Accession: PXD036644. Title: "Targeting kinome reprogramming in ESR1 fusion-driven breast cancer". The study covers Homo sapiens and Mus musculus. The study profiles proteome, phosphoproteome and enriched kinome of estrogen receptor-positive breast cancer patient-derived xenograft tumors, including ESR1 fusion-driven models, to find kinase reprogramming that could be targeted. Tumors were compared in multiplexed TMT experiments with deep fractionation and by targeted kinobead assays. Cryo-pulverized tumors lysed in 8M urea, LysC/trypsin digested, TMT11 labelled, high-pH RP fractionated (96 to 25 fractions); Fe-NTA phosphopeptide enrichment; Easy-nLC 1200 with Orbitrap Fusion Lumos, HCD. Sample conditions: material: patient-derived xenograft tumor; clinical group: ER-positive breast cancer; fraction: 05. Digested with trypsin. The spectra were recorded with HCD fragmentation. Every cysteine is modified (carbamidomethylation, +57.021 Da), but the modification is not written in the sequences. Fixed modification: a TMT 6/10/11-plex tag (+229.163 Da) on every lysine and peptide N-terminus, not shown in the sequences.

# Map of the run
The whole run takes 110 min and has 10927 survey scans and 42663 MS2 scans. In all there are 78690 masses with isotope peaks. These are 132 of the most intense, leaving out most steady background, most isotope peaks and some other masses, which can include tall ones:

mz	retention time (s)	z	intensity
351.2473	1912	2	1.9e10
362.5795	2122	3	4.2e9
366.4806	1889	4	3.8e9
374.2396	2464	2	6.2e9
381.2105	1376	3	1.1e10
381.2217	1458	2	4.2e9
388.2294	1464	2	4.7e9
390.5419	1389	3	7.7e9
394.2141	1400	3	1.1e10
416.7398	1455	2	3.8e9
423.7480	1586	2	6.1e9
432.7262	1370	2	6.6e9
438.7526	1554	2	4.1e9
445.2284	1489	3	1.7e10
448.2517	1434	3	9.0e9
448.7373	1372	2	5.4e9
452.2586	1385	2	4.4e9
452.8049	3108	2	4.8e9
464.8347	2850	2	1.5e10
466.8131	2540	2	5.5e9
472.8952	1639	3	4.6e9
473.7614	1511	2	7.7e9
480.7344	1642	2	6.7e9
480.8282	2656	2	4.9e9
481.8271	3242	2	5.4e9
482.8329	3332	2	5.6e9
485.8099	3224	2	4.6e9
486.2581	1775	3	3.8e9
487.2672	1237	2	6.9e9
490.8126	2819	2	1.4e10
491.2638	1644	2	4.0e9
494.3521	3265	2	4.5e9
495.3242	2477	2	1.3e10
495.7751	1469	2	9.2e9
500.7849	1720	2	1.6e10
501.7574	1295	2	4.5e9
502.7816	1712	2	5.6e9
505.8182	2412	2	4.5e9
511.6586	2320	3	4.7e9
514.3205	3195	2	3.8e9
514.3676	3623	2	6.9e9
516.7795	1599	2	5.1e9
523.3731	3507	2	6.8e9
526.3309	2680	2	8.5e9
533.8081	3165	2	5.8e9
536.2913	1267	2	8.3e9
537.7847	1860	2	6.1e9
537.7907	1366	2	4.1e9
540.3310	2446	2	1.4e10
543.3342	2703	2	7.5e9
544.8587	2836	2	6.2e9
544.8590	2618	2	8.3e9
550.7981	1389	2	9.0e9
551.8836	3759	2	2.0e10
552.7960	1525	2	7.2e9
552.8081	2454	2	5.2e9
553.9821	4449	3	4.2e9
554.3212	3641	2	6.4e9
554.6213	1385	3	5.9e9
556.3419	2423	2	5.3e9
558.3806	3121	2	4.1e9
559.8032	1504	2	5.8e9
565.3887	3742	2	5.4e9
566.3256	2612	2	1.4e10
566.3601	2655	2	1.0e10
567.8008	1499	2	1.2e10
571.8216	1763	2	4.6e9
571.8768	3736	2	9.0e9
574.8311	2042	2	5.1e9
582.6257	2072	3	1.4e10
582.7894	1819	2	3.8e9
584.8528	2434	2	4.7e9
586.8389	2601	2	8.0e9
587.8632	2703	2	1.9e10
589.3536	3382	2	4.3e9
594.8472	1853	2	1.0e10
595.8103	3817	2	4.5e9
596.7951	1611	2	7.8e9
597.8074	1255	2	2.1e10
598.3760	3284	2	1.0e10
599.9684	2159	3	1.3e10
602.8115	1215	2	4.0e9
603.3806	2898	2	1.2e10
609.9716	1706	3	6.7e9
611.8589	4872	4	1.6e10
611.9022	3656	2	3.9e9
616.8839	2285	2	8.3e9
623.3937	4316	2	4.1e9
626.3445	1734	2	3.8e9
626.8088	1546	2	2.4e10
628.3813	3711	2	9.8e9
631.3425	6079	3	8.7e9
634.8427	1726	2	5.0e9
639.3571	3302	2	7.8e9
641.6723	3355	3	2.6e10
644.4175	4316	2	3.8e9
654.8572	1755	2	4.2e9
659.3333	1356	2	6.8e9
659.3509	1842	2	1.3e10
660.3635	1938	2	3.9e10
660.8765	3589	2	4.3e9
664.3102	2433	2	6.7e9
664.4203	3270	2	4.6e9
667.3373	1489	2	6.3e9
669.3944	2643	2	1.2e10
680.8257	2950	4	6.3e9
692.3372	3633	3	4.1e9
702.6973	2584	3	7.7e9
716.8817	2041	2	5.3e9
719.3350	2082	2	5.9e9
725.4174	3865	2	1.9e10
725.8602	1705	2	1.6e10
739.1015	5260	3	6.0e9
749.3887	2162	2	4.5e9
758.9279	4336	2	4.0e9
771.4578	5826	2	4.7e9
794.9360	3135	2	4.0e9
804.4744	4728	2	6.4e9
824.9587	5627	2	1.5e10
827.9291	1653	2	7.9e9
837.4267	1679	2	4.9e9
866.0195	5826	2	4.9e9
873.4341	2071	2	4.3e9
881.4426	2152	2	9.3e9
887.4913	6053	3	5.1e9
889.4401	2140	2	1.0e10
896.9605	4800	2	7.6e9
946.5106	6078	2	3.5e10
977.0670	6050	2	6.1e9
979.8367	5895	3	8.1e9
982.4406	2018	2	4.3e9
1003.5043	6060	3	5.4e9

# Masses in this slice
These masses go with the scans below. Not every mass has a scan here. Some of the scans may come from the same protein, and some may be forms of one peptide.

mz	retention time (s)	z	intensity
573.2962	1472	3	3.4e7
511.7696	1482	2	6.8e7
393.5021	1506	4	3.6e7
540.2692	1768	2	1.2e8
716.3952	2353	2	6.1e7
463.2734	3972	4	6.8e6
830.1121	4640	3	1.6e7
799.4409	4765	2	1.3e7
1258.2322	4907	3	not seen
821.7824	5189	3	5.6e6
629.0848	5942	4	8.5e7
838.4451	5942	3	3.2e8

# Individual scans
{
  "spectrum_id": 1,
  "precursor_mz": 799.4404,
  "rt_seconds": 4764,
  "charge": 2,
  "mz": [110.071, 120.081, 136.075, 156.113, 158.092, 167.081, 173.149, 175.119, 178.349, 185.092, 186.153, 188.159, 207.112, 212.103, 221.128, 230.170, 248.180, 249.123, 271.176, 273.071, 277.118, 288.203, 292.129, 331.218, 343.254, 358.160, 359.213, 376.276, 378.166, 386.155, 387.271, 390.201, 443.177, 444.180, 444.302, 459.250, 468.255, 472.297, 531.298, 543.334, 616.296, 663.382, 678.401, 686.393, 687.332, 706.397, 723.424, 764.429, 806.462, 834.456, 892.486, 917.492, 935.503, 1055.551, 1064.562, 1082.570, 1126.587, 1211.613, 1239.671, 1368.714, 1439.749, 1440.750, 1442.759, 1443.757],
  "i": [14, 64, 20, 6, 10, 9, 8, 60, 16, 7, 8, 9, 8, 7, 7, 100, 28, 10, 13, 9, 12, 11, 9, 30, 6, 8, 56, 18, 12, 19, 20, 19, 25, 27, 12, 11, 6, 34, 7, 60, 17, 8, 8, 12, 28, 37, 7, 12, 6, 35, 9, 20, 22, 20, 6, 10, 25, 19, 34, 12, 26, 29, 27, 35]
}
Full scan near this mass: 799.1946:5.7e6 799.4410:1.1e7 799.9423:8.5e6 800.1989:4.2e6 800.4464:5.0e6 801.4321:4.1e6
Interpretation: ELAYQTFEVLR, 99%
Ion assignments:
y1: 175.119
y2: 288.203
y3: 387.271
y5: 663.382
y6: 764.429
y7: 892.486
y8: 1055.551
y9: 1126.587
y10: 1239.671
b1: 359.213
b2: 472.297
b3: 543.334
b4: 706.397
b5: 834.456
b6: 935.503
b7: 1082.570
b8: 1211.613
y1-NH3: 158.092
y2-NH3: 271.176
b6-H2O: 917.492
b7-H2O: 1064.562
a1: 331.218
a2: 444.302
a4: 678.401
a5: 806.462
TF-CO internal: 221.128
TF internal: 249.123
FE internal: 277.118
YQ internal: 292.129
TFE internal: 378.166
immonium F: 120.081
immonium Y: 136.075
tag ion: 230.170

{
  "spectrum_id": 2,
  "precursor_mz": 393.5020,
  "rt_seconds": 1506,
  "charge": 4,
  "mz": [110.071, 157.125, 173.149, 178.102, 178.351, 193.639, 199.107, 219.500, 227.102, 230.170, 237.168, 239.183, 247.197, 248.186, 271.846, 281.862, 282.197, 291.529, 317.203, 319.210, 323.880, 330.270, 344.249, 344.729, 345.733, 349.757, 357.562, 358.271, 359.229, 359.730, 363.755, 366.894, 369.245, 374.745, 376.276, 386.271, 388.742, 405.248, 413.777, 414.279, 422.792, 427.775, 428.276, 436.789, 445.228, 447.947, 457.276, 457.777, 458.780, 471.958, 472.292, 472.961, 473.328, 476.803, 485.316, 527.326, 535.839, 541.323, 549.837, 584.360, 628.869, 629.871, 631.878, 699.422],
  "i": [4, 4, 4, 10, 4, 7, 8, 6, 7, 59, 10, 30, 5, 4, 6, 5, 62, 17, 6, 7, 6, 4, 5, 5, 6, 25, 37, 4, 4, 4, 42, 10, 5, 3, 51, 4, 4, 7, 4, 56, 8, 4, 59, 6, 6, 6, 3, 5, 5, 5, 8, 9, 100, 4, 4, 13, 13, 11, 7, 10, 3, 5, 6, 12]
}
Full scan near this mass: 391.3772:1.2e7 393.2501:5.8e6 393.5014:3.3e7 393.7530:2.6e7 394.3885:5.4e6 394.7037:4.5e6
Interpretation: RKEPEPK, 95%
Ion assignments:
y1: 376.276
y2: 473.328
y2 2+: 237.168
y4: 699.422
b1: 386.271
b1 2+: 193.639
b3 2+: 436.789
b3 3+: 291.529
b4 2+: 485.316
b4 3+: 323.880
b5 2+: 549.837
b5 3+: 366.894
y3-H2O: 584.360
b2-NH3 2+: 363.755
b3-NH3 2+: 428.276
b4-NH3 2+: 476.803
b5-NH3 2+: 541.323
EP-CO internal: 199.107
EP internal: 227.102
tag ion: 230.170

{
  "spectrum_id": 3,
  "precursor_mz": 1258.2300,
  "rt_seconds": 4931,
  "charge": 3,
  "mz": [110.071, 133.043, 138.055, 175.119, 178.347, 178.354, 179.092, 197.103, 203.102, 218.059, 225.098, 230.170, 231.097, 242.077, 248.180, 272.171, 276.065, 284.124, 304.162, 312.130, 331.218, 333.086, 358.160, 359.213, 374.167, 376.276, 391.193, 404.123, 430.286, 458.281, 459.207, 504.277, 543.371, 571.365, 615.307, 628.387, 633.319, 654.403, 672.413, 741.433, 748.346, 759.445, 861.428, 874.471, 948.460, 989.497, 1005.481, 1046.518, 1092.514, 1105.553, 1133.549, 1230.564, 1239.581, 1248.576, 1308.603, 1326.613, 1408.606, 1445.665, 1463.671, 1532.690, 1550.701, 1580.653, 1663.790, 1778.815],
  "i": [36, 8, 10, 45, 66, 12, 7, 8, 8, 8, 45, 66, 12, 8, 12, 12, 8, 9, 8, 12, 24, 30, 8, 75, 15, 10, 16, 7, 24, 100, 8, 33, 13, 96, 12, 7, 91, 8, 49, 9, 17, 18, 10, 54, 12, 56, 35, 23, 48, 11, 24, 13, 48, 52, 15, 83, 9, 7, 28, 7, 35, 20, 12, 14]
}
Interpretation: EVITSDDGSDCGDATELDISHSFSGSLDELSER, 99%
Ion assignments:
y1: 175.119
y2: 304.162
y3: 391.193
y4: 504.277
y5: 633.319
y6: 748.346
y7: 861.428
y8: 948.460
y9: 1005.481
y10: 1092.514
y11: 1239.581
y12: 1326.613
y13: 1463.671
y14: 1550.701
y15: 1663.790
y16: 1778.815
b1: 359.213
b2: 458.281
b3: 571.365
b4: 672.413
b5: 759.445
b6: 874.471
b7: 989.497
b8: 1046.518
b9: 1133.549
b10: 1248.576
b11: 1408.606
b13: 1580.653
y3-NH3: 374.167
y5-H2O: 615.307
y12-H2O: 1308.603
y13-H2O: 1445.665
y14-H2O: 1532.690
b4-H2O: 654.403
b5-H2O: 741.433
b10-H2O: 1230.564
a1: 331.218
a2: 430.286
a3: 543.371
a9: 1105.553
SH-CO internal: 197.103
TE-CO internal: 203.102
CG internal: 218.059
SH internal: 225.098
TE internal: 231.097
DC internal: 276.065
SHS internal: 312.130
DCG internal: 333.086
ELD internal: 358.160
CGDA internal: 404.123
TELD internal: 459.207
immonium H: 110.071
immonium C(cam): 133.043
tag ion: 230.170

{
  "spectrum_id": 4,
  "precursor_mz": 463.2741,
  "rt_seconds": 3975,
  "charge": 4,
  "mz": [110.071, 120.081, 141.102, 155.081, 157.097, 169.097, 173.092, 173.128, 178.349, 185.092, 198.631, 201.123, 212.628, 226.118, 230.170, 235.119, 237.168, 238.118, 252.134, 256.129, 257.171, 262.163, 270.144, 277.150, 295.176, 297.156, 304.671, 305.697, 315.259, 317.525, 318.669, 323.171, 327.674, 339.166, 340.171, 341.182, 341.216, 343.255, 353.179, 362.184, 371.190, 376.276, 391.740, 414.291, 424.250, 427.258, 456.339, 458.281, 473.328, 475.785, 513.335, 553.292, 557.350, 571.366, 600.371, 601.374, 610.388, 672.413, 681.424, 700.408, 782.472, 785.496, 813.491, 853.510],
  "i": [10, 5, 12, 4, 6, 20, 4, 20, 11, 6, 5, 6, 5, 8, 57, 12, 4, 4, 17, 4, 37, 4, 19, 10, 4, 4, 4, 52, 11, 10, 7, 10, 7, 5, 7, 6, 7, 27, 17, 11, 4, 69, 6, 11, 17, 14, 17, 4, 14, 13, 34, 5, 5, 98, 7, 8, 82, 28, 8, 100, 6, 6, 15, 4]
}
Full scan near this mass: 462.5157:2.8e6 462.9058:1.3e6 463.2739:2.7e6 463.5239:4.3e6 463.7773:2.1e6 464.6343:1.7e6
Interpretation: LLDELSPATAPHK, 99%
Ion assignments:
y1: 376.276
y2: 513.335
y2 2+: 257.171
y3: 610.388
y3 2+: 305.697
y4: 681.424
y4 2+: 341.216
y5: 782.472
y5 2+: 391.740
y6: 853.510
y6 2+: 427.258
y7 2+: 475.785
y7 3+: 317.525
b1: 343.255
b2: 456.339
b3: 571.366
b4: 700.408
b5: 813.491
a1: 315.259
a4: 672.413
a5: 785.496
PA-CO internal: 141.102
AT-H2O internal: 155.081
SP-CO internal: 157.097
PA internal: 169.097
AT internal: 173.092
LS-CO internal: 173.128
SP internal: 185.092
LS internal: 201.123
PH internal: 235.119
SPA-H2O internal: 238.118
PAT-H2O internal: 252.134
SPA internal: 256.129
PAT internal: 270.144
PATA internal: 341.182
immonium H: 110.071
tag ion: 230.170

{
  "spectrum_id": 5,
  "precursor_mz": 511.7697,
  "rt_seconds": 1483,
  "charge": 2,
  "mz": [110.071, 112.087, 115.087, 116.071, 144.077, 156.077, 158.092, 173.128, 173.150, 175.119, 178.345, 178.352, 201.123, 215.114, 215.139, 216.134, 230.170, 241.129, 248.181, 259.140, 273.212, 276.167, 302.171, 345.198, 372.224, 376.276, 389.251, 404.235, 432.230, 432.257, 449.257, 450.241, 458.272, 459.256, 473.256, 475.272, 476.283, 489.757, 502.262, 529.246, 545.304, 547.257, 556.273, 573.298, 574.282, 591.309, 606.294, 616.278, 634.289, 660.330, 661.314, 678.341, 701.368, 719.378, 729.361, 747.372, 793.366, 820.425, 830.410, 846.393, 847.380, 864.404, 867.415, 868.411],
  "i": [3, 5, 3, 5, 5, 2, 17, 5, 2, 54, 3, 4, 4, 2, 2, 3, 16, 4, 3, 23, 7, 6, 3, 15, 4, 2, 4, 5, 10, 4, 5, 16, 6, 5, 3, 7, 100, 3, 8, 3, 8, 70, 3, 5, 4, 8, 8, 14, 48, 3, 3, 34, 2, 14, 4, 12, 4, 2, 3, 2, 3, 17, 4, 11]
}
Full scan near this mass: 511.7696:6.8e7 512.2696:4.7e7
Interpretation: DSN(deam)SLTR, 99%
Ion assignments:
y1: 175.119
y2: 276.167
y3: 389.251
y4: 476.283
y5: 591.309
y6: 678.341
b1: 345.198
b2: 432.230
b3: 547.257
b4: 634.289
b5: 747.372
y1-NH3: 158.092
y2-NH3: 259.140
y3-NH3: 372.224
y4-H2O: 458.272
y4-NH3: 459.256
y5-H2O: 573.298
y5-NH3: 574.282
y6-H2O: 660.330
y6-NH3: 661.314
b3-H2O: 529.246
b4-H2O: 616.278
b5-H2O: 729.361
b6-H2O: 830.410
a2: 404.235
a4: 606.294
a5: 719.378
SL-CO internal: 173.128
SL internal: 201.123
LT internal: 215.139
SLT internal: 302.171
immonium R-NH3: 112.087
tag ion: 230.170

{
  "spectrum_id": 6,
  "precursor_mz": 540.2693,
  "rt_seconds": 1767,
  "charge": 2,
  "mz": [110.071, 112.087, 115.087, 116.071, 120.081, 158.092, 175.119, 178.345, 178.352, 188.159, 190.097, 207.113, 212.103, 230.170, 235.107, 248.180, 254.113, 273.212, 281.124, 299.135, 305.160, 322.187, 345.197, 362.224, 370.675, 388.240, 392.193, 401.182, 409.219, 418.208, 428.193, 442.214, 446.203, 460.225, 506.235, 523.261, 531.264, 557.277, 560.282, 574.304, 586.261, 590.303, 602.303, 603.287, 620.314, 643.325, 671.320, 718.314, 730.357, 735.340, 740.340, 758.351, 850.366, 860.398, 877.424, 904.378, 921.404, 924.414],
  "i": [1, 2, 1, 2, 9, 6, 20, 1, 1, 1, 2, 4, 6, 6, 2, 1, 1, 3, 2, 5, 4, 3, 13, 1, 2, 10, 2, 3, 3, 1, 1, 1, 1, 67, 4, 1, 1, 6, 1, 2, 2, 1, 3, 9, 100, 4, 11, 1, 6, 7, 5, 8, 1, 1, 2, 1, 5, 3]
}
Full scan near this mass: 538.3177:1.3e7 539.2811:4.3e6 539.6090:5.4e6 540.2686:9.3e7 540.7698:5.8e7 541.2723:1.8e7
Interpretation: DDPNSFR, 99%
Ion assignments:
y1: 175.119
y2: 322.187
y3: 409.219
y4: 523.261
y5: 620.314
y6: 735.340
b1: 345.197
b2: 460.225
b3: 557.277
b4: 671.320
b5: 758.351
y1-NH3: 158.092
y2-NH3: 305.160
y3-NH3: 392.193
y4-NH3: 506.235
y5-H2O: 602.303
y5-NH3: 603.287
y6-NH3: 718.314
b2-H2O: 442.214
b5-H2O: 740.340
a4: 643.325
a5: 730.357
parent-H2O 2+: 531.264
SF-CO internal: 207.113
PN internal: 212.103
SF internal: 235.107
PNS-H2O internal: 281.124
PNS internal: 299.135
PNSF internal: 446.203
immonium R-NH3: 112.087
immonium F: 120.081
tag ion: 230.170

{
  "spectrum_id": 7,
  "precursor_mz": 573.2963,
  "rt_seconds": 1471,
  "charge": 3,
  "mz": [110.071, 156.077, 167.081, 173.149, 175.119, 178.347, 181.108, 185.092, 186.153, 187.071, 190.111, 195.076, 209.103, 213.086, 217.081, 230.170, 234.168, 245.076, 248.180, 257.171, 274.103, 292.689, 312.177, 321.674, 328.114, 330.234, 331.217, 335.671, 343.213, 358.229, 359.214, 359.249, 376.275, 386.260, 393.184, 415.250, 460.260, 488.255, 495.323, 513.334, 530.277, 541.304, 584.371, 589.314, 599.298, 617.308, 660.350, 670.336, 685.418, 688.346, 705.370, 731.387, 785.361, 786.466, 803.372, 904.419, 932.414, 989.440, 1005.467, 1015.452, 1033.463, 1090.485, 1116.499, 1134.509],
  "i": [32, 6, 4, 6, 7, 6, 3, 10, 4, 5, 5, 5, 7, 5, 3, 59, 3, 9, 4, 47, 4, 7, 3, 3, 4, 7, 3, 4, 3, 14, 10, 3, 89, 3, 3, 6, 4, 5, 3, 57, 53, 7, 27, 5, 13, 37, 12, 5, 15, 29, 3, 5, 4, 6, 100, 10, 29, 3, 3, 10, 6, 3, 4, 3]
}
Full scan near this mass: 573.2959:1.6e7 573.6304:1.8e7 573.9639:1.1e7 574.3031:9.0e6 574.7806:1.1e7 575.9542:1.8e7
Interpretation: QGDSADETTAHK, 99%
Ion assignments:
y1: 376.275
y2: 513.334
y2 2+: 257.171
y3: 584.371
y3 2+: 292.689
y4: 685.418
y4 2+: 343.213
y5: 786.466
b1: 358.229
b2: 415.250
b3: 530.277
b4: 617.308
b5: 688.346
b6: 803.372
b7: 932.414
b8: 1033.463
b9: 1134.509
y1-NH3: 359.249
y2-H2O: 495.323
b4-H2O: 599.298
b5-H2O: 670.336
b6-H2O: 785.361
b8-H2O: 1015.452
b9-H2O: 1116.499
a1: 330.234
a4: 589.314
a5: 660.350
a7: 904.419
a8: 1005.467
AH-CO internal: 181.108
AD internal: 187.071
AH internal: 209.103
DE-CO internal: 217.081
DE internal: 245.076
DSA internal: 274.103
immonium H: 110.071
tag ion: 230.170

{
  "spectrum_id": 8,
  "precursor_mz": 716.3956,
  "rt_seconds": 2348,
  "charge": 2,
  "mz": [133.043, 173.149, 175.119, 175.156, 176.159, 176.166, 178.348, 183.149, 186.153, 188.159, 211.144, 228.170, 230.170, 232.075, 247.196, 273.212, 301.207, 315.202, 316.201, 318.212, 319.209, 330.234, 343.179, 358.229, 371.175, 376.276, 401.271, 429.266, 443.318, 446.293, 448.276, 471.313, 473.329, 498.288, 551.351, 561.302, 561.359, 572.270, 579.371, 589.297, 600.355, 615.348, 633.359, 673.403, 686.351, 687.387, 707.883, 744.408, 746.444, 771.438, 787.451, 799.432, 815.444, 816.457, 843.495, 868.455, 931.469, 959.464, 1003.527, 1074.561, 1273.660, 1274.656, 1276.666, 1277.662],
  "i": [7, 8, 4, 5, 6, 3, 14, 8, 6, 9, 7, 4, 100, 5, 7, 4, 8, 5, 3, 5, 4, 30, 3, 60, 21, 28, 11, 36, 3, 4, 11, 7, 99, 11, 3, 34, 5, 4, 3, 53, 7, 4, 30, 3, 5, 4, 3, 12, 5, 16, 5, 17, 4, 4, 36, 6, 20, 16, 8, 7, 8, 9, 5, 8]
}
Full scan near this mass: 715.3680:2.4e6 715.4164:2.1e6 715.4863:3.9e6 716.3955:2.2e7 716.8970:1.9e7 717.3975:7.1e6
Interpretation: QACPLCPK, 99%
Ion assignments:
y1: 376.276
y2: 473.329
y3: 633.359
y4: 746.444
y5: 843.495
y6: 1003.527
y7: 1074.561
b1: 358.229
b2: 429.266
b3: 589.297
b4: 686.351
b5: 799.432
b6: 959.464
y3-H2O: 615.348
b3-NH3: 572.270
a1: 330.234
a2: 401.271
a3: 561.302
a5: 771.438
a6: 931.469
parent-NH3 2+: 707.883
PL-CO internal: 183.149
PL internal: 211.144
AC internal: 232.075
CPL internal: 371.175
immonium C(cam): 133.043
tag ion: 230.170

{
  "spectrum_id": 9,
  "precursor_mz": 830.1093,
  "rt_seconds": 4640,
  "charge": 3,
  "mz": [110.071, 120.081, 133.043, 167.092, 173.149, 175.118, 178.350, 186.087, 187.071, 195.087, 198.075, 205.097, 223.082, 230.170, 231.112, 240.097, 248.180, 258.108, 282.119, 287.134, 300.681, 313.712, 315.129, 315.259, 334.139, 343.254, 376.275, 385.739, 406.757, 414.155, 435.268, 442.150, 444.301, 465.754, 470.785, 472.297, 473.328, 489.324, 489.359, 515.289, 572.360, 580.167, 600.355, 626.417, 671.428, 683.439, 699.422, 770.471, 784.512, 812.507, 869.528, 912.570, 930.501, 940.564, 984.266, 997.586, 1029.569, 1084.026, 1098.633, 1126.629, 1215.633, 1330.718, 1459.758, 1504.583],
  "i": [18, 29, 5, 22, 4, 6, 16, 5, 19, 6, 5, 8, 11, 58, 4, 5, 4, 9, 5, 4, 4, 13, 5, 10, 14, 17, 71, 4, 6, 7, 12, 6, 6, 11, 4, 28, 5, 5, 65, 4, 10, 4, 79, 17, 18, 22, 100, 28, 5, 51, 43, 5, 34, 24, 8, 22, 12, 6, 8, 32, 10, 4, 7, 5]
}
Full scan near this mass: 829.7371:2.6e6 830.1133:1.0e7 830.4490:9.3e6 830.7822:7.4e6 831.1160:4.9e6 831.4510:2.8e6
Interpretation: IEQVIGAGEFGEVCSGHLK, 99%
Ion assignments:
y1: 376.275
y2: 489.359
y3: 626.417
y3 2+: 313.712
y4: 683.439
y5: 770.471
y5 2+: 385.739
y6: 930.501
y6 2+: 465.754
y7: 1029.569
y7 2+: 515.289
y9: 1215.633
b1: 343.254
b2: 472.297
b3: 600.355
b4: 699.422
b5: 812.507
b6: 869.528
b7: 940.564
b8: 997.586
b9: 1126.629
b11: 1330.718
b12: 1459.758
a1: 315.259
a2: 444.301
a3: 572.360
a4: 671.428
a5: 784.512
a7: 912.570
a9: 1098.633
GH-CO internal: 167.092
GAG internal: 186.087
GE internal: 187.071
GH internal: 195.087
FG internal: 205.097
EQ-H2O internal: 240.097
EQ internal: 258.108
SGH internal: 282.119
GAGE internal: 315.129
GEF internal: 334.139
CSGH internal: 442.150
immonium H: 110.071
immonium F: 120.081
immonium C(cam): 133.043
tag ion: 230.170

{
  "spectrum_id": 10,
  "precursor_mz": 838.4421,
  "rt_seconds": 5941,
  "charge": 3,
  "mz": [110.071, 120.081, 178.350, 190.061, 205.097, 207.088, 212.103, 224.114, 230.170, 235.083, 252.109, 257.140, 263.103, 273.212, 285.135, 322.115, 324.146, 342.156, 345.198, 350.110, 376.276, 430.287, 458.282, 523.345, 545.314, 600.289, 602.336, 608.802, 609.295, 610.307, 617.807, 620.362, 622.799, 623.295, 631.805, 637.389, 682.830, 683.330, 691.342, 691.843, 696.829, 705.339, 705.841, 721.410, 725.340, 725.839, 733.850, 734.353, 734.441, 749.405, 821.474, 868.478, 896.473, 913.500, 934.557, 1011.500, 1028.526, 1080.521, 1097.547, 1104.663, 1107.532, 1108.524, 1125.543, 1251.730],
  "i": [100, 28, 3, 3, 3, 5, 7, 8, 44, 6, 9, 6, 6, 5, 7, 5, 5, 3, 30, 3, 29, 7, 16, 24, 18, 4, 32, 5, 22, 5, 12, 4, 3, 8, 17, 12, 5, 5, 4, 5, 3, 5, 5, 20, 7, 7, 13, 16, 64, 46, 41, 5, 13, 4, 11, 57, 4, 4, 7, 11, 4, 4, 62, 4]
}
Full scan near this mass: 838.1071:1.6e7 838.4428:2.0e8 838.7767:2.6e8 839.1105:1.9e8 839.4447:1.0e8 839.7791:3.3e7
Interpretation: DLSGFFDNHFGLISPNFK, 99%
Ion assignments:
y1: 376.276
y2: 523.345
y3: 637.389
y4: 734.441
y5: 821.474
y6: 934.557
y8: 1104.663
y9: 1251.730
y16 2+: 1028.526
b1: 345.198
b2: 458.282
b3: 545.314
b4: 602.336
b5: 749.405
b6: 896.473
b7: 1011.500
b8: 1125.543
b9 2+: 631.805
b10 2+: 705.339
b11 2+: 733.850
y3-NH3: 620.362
b8-H2O: 1107.532
b8-NH3: 1108.524
b9-H2O 2+: 622.799
b9-NH3 2+: 623.295
b10-NH3 2+: 696.829
b11-NH3 2+: 725.340
a2: 430.287
a5: 721.410
a6: 868.478
a8: 1097.547
GF internal: 205.097
PN internal: 212.103
NH-CO internal: 224.114
NH internal: 252.109
HF-CO internal: 257.140
FD internal: 263.103
HF internal: 285.135
HFG internal: 342.156
immonium H: 110.071
immonium F: 120.081
tag ion: 230.170
b10 2+ M+1: 705.841
b11-NH3 2+ M+1: 725.839
b11 2+ M+1: 734.353

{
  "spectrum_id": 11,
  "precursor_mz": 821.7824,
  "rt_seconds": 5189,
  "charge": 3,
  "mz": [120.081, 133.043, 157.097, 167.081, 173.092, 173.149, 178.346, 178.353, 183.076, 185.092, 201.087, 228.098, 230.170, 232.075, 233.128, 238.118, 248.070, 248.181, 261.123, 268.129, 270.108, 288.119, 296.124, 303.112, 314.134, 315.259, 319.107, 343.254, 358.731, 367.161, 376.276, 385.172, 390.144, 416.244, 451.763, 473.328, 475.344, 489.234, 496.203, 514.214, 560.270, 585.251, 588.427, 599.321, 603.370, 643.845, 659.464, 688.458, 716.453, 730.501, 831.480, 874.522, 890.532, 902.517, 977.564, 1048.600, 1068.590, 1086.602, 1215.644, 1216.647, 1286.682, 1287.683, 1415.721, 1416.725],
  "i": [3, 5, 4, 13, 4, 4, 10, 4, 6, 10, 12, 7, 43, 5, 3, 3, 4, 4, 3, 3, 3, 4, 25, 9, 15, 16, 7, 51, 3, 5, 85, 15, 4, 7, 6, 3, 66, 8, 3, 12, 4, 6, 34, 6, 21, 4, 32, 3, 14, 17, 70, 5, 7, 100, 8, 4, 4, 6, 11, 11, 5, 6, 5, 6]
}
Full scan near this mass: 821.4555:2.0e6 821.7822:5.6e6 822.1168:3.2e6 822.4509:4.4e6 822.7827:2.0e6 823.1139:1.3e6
Interpretation: IPYLDAPSEAEASCAALVK, 90%
Ion assignments:
y1: 376.276
y2: 475.344
y3: 588.427
y4: 659.464
y5: 730.501
y6: 890.532
y7: 977.564
y8: 1048.600
b1: 343.254
b3: 603.370
b4: 716.453
b5: 831.480
b6: 902.517
b8: 1086.602
b9: 1215.644
b10: 1286.682
b11: 1415.721
b8-H2O: 1068.590
a1: 315.259
a4: 688.458
a6: 874.522
PS-CO internal: 157.097
PS-H2O internal: 167.081
EA-CO internal: 173.092
EA-H2O internal: 183.076
PS internal: 185.092
EA internal: 201.087
CA internal: 232.075
PY-CO internal: 233.128
SC internal: 248.070
PY internal: 261.123
SEA-H2O internal: 270.108
SEA internal: 288.119
PSE-H2O internal: 296.124
CAA internal: 303.112
PSE internal: 314.134
ASC internal: 319.107
APSE internal: 385.172
ASCA internal: 390.144
PYLD internal: 489.234
PSEAE internal: 514.214
PYLDA internal: 560.270
PSEAEA internal: 585.251
immonium C(cam): 133.043
tag ion: 230.170
b9 M+1: 1216.647
b10 M+1: 1287.683
b11 M+1: 1416.725

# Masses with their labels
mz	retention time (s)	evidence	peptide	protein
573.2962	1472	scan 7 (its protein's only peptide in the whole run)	QGDSADETTAHK	CMTM3 (rests on one peptide)
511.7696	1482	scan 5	DSN(deam)SLTR	Fga
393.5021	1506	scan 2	RKEPEPK	FEN1
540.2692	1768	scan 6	DDPNSFR	Sec23a
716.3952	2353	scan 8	QACPLCPK	TRMT1L
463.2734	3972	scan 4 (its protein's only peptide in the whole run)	LLDELSPATAPHK	Fech (rests on one peptide)
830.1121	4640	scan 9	IEQVIGAGEFGEVCSGHLK	EPHB2
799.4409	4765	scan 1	ELAYQTFEVLR	DDX10
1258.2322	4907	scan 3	EVITSDDGSDCGDATELDISHSFSGSLDELSER	Fga
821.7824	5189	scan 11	IPYLDAPSEAEASCAALVK	FEN1
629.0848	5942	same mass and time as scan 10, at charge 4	DLSGFFDNHFGLISPNFK	Fga
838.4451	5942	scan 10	DLSGFFDNHFGLISPNFK	Fga

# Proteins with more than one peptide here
- Scans 2 and 11: 2 peptides of Flap endonuclease 1 (FEN1, P39748). These scans cover residues 150-168 and 355-361 of its 380 residues.
- Scans 3, 5 and 10: 3 peptides of Fibrinogen alpha chain (Fga, E9PV24, Mus musculus). These scans cover residues 102-108, 428-460 and 463-480 of its 789 residues.